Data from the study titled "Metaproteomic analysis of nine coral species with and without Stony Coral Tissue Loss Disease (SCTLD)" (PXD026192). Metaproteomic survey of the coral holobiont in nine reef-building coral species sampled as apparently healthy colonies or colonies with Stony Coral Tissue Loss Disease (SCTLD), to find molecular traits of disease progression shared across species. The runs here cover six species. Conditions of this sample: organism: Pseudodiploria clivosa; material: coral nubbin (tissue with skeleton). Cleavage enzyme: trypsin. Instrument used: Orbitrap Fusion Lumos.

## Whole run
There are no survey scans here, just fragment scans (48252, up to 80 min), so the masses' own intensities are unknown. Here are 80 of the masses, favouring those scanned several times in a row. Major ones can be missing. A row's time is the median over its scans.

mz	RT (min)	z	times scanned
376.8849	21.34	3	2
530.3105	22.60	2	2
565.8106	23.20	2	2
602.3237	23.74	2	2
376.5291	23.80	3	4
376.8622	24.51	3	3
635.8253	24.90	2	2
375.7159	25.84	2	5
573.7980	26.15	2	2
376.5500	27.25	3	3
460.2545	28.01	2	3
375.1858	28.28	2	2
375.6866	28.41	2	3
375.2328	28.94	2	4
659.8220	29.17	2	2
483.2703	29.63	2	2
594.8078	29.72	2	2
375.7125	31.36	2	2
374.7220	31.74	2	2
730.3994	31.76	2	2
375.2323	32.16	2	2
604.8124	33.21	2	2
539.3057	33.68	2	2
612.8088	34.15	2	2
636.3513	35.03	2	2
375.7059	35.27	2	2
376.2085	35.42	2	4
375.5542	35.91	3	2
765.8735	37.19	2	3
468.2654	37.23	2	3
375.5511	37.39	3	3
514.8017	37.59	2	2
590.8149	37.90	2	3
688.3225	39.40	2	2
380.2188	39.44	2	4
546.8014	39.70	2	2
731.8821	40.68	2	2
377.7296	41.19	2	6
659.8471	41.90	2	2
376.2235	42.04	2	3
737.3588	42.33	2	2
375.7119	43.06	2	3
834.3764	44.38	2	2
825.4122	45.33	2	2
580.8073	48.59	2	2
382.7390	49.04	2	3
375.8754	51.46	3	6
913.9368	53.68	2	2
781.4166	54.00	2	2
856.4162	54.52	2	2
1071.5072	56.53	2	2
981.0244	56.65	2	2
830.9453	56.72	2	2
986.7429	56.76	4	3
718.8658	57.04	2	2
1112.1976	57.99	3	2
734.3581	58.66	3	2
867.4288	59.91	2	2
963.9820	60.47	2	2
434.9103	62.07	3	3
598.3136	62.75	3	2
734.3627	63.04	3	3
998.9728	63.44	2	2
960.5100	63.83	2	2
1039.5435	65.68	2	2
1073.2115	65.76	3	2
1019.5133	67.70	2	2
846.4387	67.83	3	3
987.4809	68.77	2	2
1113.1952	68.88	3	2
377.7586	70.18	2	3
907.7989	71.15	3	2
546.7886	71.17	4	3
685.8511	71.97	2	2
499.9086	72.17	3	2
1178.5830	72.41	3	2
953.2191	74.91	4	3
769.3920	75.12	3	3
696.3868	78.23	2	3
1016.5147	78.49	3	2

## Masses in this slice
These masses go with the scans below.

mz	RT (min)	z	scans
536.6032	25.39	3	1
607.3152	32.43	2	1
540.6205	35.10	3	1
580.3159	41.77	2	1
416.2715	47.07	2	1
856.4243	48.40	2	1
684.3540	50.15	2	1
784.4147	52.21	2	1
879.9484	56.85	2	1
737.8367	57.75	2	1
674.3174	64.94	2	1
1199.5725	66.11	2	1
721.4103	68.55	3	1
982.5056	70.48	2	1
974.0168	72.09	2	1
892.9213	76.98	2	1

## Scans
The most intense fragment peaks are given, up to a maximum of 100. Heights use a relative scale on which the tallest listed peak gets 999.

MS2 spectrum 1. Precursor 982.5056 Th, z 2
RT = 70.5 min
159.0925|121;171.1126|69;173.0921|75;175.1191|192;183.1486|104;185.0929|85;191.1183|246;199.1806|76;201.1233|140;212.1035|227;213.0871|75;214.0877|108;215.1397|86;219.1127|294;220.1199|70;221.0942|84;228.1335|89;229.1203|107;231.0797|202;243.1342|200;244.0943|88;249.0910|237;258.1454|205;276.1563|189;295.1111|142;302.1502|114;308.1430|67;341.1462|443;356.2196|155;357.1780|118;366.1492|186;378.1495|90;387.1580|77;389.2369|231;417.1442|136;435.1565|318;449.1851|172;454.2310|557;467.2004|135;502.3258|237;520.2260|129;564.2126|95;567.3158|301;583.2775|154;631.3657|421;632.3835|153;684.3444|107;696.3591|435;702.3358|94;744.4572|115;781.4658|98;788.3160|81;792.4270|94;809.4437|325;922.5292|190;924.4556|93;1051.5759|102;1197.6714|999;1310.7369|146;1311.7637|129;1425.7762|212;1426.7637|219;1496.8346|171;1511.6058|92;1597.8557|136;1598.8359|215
Peak annotations: {"y10+": 1197.6714, "int LPNE": 454.2310, "int PNE": 341.1462, "int PNELIE": 696.3591, "y5+": 631.3657, "int M[Oxidation]TAD": 435.1565, "int PNELI": 567.3158, "b2+": 219.1127, "a2+": 191.1183, "y4+": 502.3258, "y3+": 389.2369, "y12+": 1425.7762, "y2-H2O+": 258.1454, "y2+": 276.1563, "b3+": 366.1492, "b4-H2O+": 449.1851, "y13+": 1496.8346, "int ELI": 356.2196, "y11+": 1310.7369, "y14+": 1597.8557, "b4+": 467.2004, "b5-H2O+": 520.2260, "int NEL": 357.1780, "y6+": 744.4572, "b3-CH4SO+": 302.1502}
Call: AFM[Oxidation]TADLPNELIELLEK with an M+1 precursor
Est. probability: 0.85

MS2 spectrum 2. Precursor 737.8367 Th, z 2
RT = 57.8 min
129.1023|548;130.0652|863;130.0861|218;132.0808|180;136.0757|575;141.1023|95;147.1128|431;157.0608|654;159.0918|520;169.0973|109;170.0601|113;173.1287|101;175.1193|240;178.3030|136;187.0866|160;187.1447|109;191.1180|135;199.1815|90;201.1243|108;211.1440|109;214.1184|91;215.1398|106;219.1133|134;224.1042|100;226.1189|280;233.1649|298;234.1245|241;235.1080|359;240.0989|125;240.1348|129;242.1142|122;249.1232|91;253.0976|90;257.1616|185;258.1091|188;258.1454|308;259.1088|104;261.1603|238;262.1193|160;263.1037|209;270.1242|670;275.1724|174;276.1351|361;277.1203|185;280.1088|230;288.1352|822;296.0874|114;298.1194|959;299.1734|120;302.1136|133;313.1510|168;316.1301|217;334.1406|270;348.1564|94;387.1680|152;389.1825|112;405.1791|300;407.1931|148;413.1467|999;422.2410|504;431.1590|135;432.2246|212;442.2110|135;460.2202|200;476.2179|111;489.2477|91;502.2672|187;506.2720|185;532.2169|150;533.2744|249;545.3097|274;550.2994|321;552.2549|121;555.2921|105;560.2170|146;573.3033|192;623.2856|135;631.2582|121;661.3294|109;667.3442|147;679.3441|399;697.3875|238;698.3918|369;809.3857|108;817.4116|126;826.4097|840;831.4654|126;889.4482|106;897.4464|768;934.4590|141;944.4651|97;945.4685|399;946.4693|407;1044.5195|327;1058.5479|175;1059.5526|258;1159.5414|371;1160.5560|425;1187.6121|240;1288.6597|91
Peak annotations: {"b3-H2O+": 413.1467, "b2-H2O+": 298.1194, "y6+": 826.4097, "a2+": 288.1352, "y7+": 897.4464, "y1-H2O+": 129.1023, "immonium W": 159.0918, "y3+": 422.2410, "y1+": 147.1128, "y5+": 679.3441, "y9+": 1159.5414, "y8+": 1044.5195, "y4+": 550.2994, "y2-NH3+": 258.1454, "int FEQ": 405.1791, "int DFA": 334.1406, "y4-NH3+": 533.2744, "y1-NH3+": 130.0861, "b2+": 316.1301, "y2-H2O+": 257.1616, "y2+": 275.1724, "int FEQ-H2O": 387.1680, "b4-H2O+": 560.2170, "b3+": 431.1590, "b5-H2O+": 631.2582, "int AFEQ": 476.2179, "y5-H2O+": 661.3294, "y6-NH3+": 809.3857, "int AFE": 348.1564}
Call: EWDFAFEQFQK
Est. probability: 0.99

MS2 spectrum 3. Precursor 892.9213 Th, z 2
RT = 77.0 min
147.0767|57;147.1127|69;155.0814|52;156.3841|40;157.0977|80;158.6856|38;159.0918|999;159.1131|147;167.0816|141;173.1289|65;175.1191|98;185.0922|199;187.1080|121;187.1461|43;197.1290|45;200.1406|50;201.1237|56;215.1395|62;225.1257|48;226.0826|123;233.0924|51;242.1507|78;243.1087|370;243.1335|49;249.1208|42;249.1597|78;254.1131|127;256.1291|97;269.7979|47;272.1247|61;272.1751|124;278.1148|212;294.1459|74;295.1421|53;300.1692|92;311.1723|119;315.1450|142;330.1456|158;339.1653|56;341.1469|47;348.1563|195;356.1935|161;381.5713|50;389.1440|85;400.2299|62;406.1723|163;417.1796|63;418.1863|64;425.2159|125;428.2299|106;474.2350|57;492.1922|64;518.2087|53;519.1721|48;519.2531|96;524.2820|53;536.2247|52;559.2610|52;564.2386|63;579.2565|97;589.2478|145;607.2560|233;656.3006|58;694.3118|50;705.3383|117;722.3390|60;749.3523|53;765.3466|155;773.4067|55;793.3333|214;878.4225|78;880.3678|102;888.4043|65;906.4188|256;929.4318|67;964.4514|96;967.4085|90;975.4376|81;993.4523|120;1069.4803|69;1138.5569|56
Peak annotations: no ion series assigned
Call: unidentified

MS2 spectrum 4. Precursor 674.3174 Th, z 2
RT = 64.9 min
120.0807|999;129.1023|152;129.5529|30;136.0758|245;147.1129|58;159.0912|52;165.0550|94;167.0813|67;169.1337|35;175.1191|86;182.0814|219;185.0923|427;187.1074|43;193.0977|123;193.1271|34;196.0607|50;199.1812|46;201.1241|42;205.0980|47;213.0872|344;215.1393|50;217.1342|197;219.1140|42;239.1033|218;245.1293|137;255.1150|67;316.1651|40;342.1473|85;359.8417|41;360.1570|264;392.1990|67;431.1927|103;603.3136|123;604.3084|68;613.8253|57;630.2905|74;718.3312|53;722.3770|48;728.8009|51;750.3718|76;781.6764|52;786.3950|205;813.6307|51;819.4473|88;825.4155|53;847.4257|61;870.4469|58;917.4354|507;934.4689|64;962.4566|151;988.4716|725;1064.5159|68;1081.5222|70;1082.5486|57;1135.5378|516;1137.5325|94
Peak annotations: {"immonium F": 120.0807, "y8+": 988.4716, "y9+": 1135.5378, "y7+": 917.4354, "a2+": 185.0923, "b2+": 213.0872, "b3+": 360.1570, "immonium Y": 136.0758, "y1+": 182.0814, "y2+": 239.1033, "y6+": 786.3950, "int PF-CO": 217.1342, "b8+": 962.4566, "int PF": 245.1293, "b4+": 431.1927, "b3-H2O+": 342.1473, "y5+": 630.2905, "int PFF": 392.1990, "b6+": 718.3312, "int FG": 205.0980, "int FA": 219.1140, "int PFA": 316.1651}
Call: DPFAMRPFFGY
Est. probability: 0.99

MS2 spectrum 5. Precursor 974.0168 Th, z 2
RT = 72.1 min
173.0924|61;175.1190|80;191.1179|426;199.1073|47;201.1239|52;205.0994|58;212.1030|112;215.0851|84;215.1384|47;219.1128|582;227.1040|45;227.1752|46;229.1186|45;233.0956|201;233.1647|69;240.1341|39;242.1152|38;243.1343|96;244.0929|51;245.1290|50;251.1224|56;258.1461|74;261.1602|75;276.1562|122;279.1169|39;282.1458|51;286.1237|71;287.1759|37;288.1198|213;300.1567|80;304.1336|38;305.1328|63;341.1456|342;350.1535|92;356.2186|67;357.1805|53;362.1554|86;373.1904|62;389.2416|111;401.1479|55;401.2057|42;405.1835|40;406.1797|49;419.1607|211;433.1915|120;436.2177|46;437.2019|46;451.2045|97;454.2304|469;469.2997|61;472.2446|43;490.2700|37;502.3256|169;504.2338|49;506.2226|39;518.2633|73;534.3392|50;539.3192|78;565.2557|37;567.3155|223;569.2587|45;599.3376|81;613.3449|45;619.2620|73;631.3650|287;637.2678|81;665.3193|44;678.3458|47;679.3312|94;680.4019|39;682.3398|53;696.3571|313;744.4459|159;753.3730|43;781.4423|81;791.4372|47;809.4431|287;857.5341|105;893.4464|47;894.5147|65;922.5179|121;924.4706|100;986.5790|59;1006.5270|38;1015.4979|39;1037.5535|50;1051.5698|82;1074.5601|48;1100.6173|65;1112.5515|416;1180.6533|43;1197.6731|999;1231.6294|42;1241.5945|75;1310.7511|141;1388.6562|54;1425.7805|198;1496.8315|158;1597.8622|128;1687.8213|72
Peak annotations: {"y10+": 1197.6731, "b2+": 219.1128, "int LPNE": 454.2304, "a2+": 191.1179, "int PNE": 341.1456, "int PNELIE": 696.3571, "y5+": 631.3650, "int PNELI": 567.3155, "int TAD": 288.1198, "int MTAD": 419.1607, "int MT": 233.0956, "y12+": 1425.7805, "y4+": 502.3256, "y6+": 744.4459, "y13+": 1496.8315, "y11+": 1310.7511, "y14+": 1597.8622, "y2+": 276.1562, "b4-H2O+": 433.1915, "int PN": 212.1030, "y3+": 389.2416, "y7+": 857.5341, "b4+": 451.2045, "int EL": 243.1343, "b3+": 350.1535, "int MT-H2O": 215.0851, "y10++": 599.3376, "b6+": 637.2678, "int ADL": 300.1567, "y2-H2O+": 258.1461, "b6-H2O+": 619.2620, "int MTA-H2O": 286.1237, "int ELI": 356.2186, "y9+": 1100.6173, "int LIEL": 469.2997, "int TA": 173.0924, "y8+": 986.5790, "int MT-CO": 205.0994, "int FM-CO": 251.1224, "int DL-CO": 201.1239, "int NE": 244.0929, "b5-H2O+": 504.2338, "int EL-CO": 215.1384, "int LI": 227.1752, "y5-H2O+": 613.3449, "int DL": 229.1186, "y10-NH3+": 1180.6533, "int TADL": 401.2057, "int FM": 279.1169, "int MTA": 304.1336}
Call: AFMTADLPNELIELLEK
Est. probability: 0.99

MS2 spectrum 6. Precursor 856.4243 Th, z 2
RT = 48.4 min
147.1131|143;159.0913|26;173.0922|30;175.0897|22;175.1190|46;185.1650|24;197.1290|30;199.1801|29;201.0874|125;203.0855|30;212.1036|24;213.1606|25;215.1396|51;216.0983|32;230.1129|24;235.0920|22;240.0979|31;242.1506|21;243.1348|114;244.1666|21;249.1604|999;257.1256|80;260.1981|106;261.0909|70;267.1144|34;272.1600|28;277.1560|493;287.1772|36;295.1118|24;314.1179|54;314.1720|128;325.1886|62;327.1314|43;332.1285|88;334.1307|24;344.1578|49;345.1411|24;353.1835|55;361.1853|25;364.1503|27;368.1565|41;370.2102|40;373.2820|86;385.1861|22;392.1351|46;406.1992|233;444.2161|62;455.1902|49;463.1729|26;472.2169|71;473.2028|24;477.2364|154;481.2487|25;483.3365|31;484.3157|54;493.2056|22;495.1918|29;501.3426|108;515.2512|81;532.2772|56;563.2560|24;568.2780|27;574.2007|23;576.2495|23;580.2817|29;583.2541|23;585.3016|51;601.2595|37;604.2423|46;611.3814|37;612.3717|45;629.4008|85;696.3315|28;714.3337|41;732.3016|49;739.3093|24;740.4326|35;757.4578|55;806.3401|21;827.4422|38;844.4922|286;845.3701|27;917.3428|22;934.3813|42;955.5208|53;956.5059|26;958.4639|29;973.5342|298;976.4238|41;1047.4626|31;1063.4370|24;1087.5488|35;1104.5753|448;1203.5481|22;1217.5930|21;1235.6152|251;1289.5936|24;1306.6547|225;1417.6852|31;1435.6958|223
Peak annotations: no ion series assigned
Call: no peptide assigned

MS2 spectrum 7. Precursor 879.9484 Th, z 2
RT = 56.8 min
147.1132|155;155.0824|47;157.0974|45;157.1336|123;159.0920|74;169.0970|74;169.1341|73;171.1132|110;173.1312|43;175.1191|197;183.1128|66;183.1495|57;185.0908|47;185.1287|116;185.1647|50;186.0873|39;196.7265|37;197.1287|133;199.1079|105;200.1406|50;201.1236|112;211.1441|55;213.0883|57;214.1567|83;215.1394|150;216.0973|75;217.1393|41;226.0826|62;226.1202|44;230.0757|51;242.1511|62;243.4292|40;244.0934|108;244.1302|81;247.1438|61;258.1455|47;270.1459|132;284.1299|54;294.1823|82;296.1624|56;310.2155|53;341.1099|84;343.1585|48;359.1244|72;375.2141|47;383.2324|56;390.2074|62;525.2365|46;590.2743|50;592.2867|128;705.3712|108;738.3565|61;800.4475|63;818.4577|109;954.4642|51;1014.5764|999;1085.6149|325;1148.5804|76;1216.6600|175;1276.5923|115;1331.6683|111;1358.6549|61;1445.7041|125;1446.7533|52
Peak annotations: {"y9+": 1014.5764, "y10+": 1085.6149, "y1+": 175.1191, "y11+": 1216.6600, "int PV": 197.1287, "y5+": 592.2867, "a2+": 157.1336, "b2+": 185.1287, "y12+": 1331.6683, "y7+": 818.4577, "int EN": 244.0934, "y6+": 705.3712, "int TN": 216.0973, "int AP": 169.0970, "int PV-CO": 169.1341, "y7-H2O+": 800.4475, "int EN-H2O": 226.0826, "y3+": 390.2074, "b3-H2O+": 296.1624, "int ND": 230.0757}
Call: ALENDMAPVLIMATNR
Est. probability: 0.99

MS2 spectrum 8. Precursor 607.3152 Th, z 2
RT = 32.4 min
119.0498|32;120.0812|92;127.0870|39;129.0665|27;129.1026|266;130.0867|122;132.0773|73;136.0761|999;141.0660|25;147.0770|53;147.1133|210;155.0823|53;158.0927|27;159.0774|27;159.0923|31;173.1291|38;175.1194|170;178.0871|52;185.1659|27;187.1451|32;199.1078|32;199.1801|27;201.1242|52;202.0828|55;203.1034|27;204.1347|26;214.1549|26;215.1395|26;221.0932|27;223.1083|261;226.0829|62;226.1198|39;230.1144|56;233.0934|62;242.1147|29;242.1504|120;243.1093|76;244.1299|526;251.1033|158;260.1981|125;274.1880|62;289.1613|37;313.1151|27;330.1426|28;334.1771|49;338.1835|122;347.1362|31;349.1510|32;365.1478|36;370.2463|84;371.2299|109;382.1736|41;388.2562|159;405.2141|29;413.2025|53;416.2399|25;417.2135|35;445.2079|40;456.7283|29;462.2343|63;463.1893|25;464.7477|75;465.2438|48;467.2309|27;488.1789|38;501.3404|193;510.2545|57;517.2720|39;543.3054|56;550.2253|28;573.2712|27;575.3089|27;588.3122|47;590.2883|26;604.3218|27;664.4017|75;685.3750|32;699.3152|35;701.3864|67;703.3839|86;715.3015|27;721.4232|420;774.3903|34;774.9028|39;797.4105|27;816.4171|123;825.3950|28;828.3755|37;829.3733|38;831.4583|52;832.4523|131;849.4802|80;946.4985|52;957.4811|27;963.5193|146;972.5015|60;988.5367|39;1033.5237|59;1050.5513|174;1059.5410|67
Peak annotations: {"y1+": 175.1194, "y7+": 816.4171, "y6+": 701.3864, "y10+": 1059.5410, "y9+": 972.5015, "b2+": 155.0823, "y5+": 588.3122, "a2+": 127.0870, "y4+": 517.2720, "y2+": 289.1613, "b3+": 242.1147, "y1-NH3+": 158.0927}
Call: GPSGVDLAVENR
Est. probability: 0.90

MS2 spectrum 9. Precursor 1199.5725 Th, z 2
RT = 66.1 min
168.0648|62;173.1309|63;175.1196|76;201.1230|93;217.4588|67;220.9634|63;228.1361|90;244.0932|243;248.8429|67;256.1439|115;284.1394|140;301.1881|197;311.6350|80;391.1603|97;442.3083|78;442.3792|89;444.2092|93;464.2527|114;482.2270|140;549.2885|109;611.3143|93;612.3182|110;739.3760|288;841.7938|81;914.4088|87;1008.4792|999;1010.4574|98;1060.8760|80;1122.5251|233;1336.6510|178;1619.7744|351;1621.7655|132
Peak annotations: {"y10+": 1008.4792, "y15+": 1619.7744, "y7+": 739.3760, "int DGA": 244.0932, "y11+": 1122.5251, "y3+": 301.1881, "y13+": 1336.6510, "int PW": 284.1394, "int PW-CO": 256.1439, "y4+": 464.2527, "y5+ 13C": 612.3182, "int DGAF": 391.1603, "b2+": 201.1230, "y5+": 611.3143, "int LN": 228.1361, "a2+": 173.1309}
Call: SLDEFGQPWTLNPGDGAFYGPK with an M+2 precursor
Est. probability: 0.90

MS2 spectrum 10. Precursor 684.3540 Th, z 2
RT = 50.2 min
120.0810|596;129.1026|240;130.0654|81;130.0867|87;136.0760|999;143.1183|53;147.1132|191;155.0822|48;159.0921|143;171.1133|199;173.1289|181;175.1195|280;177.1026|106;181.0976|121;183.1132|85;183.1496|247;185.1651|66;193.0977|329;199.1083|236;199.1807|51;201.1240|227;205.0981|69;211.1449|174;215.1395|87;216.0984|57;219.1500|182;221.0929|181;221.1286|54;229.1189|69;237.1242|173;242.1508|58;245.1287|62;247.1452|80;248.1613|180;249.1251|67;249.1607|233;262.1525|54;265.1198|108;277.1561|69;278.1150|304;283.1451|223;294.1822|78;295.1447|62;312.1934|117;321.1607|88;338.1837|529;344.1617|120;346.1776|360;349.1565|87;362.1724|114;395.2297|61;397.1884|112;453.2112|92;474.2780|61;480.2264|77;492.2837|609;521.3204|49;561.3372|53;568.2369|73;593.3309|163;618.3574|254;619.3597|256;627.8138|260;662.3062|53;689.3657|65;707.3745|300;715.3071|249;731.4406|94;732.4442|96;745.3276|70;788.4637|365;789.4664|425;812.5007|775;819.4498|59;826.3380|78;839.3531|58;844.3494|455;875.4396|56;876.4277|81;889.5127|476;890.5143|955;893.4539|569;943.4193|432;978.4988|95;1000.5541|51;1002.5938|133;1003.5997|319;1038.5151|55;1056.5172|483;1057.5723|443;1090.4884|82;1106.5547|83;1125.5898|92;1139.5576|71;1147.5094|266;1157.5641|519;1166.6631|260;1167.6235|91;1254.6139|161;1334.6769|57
Peak annotations: {"immonium Y": 136.0760, "y4+": 492.2837, "immonium F": 120.0810, "y7+": 893.4539, "y9+": 1157.5641, "y8+": 1056.5172, "int TPF": 346.1776, "y6+": 707.3745, "y10++": 627.8138, "a2+": 183.1496, "y1-H2O+": 129.1026, "y1+": 147.1132, "y2+": 248.1613, "b2+": 211.1449, "y5+": 593.3309, "y10+": 1254.6139, "immonium W": 159.0921, "int PTY-H2O": 344.1617, "b3+": 312.1934, "int PTY": 362.1724, "y1-NH3+": 130.0867, "b7+": 876.4277, "b3-H2O+": 294.1822, "y9-H2O+": 1139.5576, "y6-H2O+": 689.3657, "y3+": 395.2297, "y7-H2O+": 875.4396, "y8-H2O+": 1038.5151}
Call: LPTYWNTPFTK
Est. probability: 0.99

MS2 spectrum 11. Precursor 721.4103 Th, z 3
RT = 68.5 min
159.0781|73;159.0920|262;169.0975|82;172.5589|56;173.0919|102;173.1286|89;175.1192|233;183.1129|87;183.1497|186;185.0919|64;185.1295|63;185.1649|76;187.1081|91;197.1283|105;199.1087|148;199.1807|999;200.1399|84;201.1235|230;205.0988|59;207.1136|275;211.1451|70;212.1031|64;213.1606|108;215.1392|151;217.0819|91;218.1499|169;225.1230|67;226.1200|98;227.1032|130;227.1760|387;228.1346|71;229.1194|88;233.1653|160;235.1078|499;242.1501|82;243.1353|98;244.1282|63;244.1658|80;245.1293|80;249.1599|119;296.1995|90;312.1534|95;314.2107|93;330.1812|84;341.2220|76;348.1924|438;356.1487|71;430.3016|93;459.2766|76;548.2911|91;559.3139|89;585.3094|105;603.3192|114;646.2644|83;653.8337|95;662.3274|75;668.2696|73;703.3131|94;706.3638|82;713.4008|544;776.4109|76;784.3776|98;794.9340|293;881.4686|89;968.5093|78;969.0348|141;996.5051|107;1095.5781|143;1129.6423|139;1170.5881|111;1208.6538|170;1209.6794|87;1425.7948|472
Peak annotations: {"a2+": 199.1807, "y13++": 713.4008, "y13+": 1425.7948, "int ISF": 348.1924, "b2+": 227.1760, "y14++": 794.9340, "y2-NH3+": 201.1235, "y2+": 218.1499, "y10+": 1129.6423, "y4+": 430.3016, "b3+": 314.2107, "b3-H2O+": 296.1995, "y2-H2O+": 200.1399, "int ISF-H2O": 330.1812}
Call: LISFLYPAQN[Deamidated]KDLLDVLAK
Est. probability: 0.80

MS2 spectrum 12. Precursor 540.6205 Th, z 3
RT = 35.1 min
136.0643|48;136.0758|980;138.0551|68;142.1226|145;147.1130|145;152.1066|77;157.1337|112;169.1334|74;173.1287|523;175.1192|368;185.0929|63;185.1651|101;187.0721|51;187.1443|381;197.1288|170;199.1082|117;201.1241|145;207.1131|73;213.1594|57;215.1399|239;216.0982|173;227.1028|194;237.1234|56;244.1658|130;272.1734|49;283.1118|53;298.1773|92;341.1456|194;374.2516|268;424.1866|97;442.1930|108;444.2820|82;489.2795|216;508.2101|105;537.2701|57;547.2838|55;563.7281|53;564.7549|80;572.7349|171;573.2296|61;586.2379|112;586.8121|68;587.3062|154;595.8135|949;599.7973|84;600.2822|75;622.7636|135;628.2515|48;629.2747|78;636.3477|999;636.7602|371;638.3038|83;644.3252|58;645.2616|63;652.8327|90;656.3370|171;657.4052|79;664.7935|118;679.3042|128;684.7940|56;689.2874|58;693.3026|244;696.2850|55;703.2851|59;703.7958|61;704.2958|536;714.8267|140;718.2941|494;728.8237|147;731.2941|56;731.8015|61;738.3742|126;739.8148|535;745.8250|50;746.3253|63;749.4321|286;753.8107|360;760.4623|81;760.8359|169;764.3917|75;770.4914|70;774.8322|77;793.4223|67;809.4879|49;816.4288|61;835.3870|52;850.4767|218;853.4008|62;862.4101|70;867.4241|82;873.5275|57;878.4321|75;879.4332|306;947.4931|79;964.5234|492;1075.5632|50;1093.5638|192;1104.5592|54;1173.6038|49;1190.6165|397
Peak annotations: {"y5+": 636.3477, "y10++": 595.8135, "y8+": 964.5234, "y10+": 1190.6165, "a2+": 187.1443, "y1+": 175.1192, "y6+": 749.4321, "y3+": 374.2516, "b2+": 215.1399, "y7+": 850.4767, "y4+": 489.2795, "int NPE": 341.1456, "y9+": 1093.5638, "b2-H2O+": 197.1288, "y10-NH3++": 587.3062, "int TNPE": 442.1930, "b3-H2O+": 298.1773, "y11++": 652.8327, "y8-NH3+": 947.4931, "y10-H2O++": 586.8121, "b8-H2O+": 853.4008, "y11-NH3++": 644.3252, "y9++": 547.2838, "y9-H2O+": 1075.5632, "y10-NH3+": 1173.6038}
Call: LTTNPENTIFDAKR
Est. probability: 0.99

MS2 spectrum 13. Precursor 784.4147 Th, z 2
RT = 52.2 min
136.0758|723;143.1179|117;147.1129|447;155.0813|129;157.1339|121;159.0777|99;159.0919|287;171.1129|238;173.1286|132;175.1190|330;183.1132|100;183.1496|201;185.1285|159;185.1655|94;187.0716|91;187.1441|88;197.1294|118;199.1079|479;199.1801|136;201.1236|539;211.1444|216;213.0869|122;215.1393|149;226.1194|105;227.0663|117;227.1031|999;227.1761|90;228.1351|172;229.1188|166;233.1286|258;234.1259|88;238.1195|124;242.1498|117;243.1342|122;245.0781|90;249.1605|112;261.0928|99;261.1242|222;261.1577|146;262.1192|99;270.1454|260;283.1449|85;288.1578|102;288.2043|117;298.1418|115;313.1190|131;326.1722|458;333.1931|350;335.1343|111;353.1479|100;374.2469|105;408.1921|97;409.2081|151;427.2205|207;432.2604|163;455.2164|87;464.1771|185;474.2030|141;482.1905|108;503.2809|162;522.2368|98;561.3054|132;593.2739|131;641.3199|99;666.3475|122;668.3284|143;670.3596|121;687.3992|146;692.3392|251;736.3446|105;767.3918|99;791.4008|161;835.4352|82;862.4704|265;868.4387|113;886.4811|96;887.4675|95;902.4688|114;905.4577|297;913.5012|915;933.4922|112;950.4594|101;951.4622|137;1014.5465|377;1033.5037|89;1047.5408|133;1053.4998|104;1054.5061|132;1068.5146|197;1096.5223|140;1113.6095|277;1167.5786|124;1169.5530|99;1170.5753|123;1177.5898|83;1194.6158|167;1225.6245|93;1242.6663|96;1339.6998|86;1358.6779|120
Peak annotations: {"y8+": 913.5012, "a2+": 201.1236, "b3+": 326.1722, "y1+": 147.1129, "y9+": 1014.5465, "y10+": 1113.6095, "a4+": 427.2205, "b2+": 229.1188, "y4+": 503.2809, "y6+": 687.3992, "int PEALEQ": 668.3284, "b10-H2O+": 1047.5408, "y12++": 670.3596, "int PEA": 298.1418, "y3+": 374.2469, "y11+": 1242.6663, "y11-NH3+": 1225.6245, "b4+": 455.2164, "y12+": 1339.6998}
Call: N[Deamidated]LPEVTPEALEQVK
Est. probability: 0.98

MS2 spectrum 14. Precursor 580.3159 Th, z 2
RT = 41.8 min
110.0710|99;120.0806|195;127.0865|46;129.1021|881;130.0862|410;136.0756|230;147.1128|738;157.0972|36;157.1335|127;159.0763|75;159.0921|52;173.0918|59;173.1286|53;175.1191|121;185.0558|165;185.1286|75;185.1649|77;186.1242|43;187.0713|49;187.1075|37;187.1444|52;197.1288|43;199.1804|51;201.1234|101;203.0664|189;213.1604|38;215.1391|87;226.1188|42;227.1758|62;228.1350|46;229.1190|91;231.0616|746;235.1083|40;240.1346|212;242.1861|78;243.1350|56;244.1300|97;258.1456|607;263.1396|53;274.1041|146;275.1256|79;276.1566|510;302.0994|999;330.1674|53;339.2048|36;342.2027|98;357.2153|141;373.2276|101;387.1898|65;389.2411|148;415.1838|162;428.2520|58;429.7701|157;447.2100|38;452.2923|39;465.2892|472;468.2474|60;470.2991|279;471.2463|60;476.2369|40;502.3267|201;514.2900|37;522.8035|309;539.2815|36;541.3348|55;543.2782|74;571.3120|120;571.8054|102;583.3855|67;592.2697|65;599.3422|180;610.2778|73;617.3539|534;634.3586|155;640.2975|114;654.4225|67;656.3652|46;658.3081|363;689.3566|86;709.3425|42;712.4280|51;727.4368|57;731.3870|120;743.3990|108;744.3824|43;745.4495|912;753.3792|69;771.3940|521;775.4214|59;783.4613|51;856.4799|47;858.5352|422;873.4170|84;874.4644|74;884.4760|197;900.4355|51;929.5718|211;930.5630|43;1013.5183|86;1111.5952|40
Peak annotations: {"b3+": 302.0994, "y6+": 745.4495, "y1-H2O+": 129.1021, "b2+": 231.0616, "y1+": 147.1128, "y2-H2O+": 258.1456, "y5+": 617.3539, "b7+": 771.3940, "y2+": 276.1566, "y8++": 465.2892, "y7+": 858.5352, "y1-NH3+": 130.0862, "b6+": 658.3081, "y9++": 522.8035, "int LKDL": 470.2991, "y8+": 929.5718, "y4+": 502.3267, "b8+": 884.4760, "a2+": 203.0664, "y5-H2O+": 599.3422, "b4+": 415.1838, "y7++": 429.7701, "y3+": 389.2411, "a3+": 274.1041, "int LKD": 357.2153, "int AL-CO": 157.1335, "p-H2O++": 571.3120, "b6-H2O+": 640.2975, "a7+": 743.3990, "p-NH3++": 571.8054, "int DL-CO": 201.1234, "y6++": 373.2276, "int DLI": 342.2027, "int KD": 244.1300, "int DL": 229.1190, "int IE-CO": 215.1391, "b9+": 1013.5183, "int LK": 242.1861, "int AL": 185.1286, "int DA-CO": 159.0763, "b5+": 543.2782, "b7-H2O+": 753.3792, "a4+": 387.1898, "int LI": 227.1758, "int DLIE": 471.2463, "int DALK": 428.2520, "y6-H2O+": 727.4368, "int IE": 243.1350, "b5-H2O++": 263.1396, "int LI-CO": 199.1804, "int DA": 187.0713, "a8+": 856.4799, "y9-NH3++": 514.2900}
Call: DDALKDLIEK
Est. probability: 0.99

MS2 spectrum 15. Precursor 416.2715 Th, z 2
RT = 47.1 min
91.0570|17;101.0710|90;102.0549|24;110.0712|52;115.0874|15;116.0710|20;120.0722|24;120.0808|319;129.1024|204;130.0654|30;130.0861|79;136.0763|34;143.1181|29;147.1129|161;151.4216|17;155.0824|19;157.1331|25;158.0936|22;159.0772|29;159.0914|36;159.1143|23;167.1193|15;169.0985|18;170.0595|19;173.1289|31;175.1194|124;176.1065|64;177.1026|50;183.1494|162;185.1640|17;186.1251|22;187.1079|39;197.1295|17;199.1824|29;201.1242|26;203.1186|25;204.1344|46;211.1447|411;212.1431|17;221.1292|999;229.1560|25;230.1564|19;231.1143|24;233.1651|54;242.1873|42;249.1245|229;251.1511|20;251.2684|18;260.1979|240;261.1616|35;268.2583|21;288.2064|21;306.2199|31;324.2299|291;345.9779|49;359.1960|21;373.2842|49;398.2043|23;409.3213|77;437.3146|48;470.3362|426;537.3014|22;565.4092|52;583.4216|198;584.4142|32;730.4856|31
Peak annotations: {"a2+": 221.1292, "y4+": 470.3362, "int LP": 211.1447, "immonium F": 120.0808, "int LPL": 324.2299, "y2+": 260.1979, "b2+": 249.1245, "y1-H2O+": 129.1024, "y5+": 583.4216, "int LP-CO": 183.1494, "y1+": 147.1129, "y1-NH3+": 130.0861, "int FL-CO": 233.1651, "y3+": 373.2842, "int LPLL": 437.3146, "y2-H2O+": 242.1873, "int FL": 261.1616, "y6+": 730.4856, "b2-H2O+": 231.1143}
Call: TFLPLLK
Est. probability: 0.50
Could also be: TFLPLIK 0.50

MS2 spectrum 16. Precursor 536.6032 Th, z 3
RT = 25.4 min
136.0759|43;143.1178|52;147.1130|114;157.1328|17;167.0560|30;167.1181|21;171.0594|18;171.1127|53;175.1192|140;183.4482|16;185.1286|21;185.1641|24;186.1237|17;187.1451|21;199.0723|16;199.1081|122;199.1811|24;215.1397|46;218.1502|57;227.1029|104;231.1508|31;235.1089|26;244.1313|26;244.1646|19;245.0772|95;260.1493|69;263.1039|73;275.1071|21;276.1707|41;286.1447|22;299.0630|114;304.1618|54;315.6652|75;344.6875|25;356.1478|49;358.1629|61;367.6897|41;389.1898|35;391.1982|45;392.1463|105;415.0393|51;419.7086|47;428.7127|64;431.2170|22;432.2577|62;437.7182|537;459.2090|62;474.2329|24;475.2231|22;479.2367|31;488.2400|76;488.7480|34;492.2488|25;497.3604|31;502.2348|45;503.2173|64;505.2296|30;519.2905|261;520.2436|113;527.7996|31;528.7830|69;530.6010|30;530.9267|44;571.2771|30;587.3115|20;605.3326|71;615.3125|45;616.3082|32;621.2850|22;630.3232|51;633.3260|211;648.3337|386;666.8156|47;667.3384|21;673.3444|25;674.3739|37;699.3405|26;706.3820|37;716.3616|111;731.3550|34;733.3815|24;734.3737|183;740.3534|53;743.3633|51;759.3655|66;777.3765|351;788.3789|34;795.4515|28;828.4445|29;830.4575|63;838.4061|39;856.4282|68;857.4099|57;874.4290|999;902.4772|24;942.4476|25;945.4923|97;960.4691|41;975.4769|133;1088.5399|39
Peak annotations: no ion series assigned
Call: unknown

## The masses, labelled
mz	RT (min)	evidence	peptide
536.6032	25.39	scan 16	unknown
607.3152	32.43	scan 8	GPSGVDLAVENR
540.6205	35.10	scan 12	LTTNPENTIFDAKR
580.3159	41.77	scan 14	DDALKDLIEK
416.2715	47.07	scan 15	TFLPLLK (I or L uncertain)
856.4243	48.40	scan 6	unknown
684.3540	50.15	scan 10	LPTYWNTPFTK
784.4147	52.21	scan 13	N[Deamidated]LPEVTPEALEQVK
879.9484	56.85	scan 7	ALENDMAPVLIMATNR
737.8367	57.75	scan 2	EWDFAFEQFQK
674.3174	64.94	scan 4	DPFAMRPFFGY
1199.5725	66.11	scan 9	SLDEFGQPWTLNPGDGAFYGPK with an M+2 precursor
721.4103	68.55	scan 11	LISFLYPAQN[Deamidated]KDLLDVLAK (uncertain)
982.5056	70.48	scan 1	AFM[Oxidation]TADLPNELIELLEK with an M+1 precursor
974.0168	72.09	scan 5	AFMTADLPNELIELLEK
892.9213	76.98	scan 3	unknown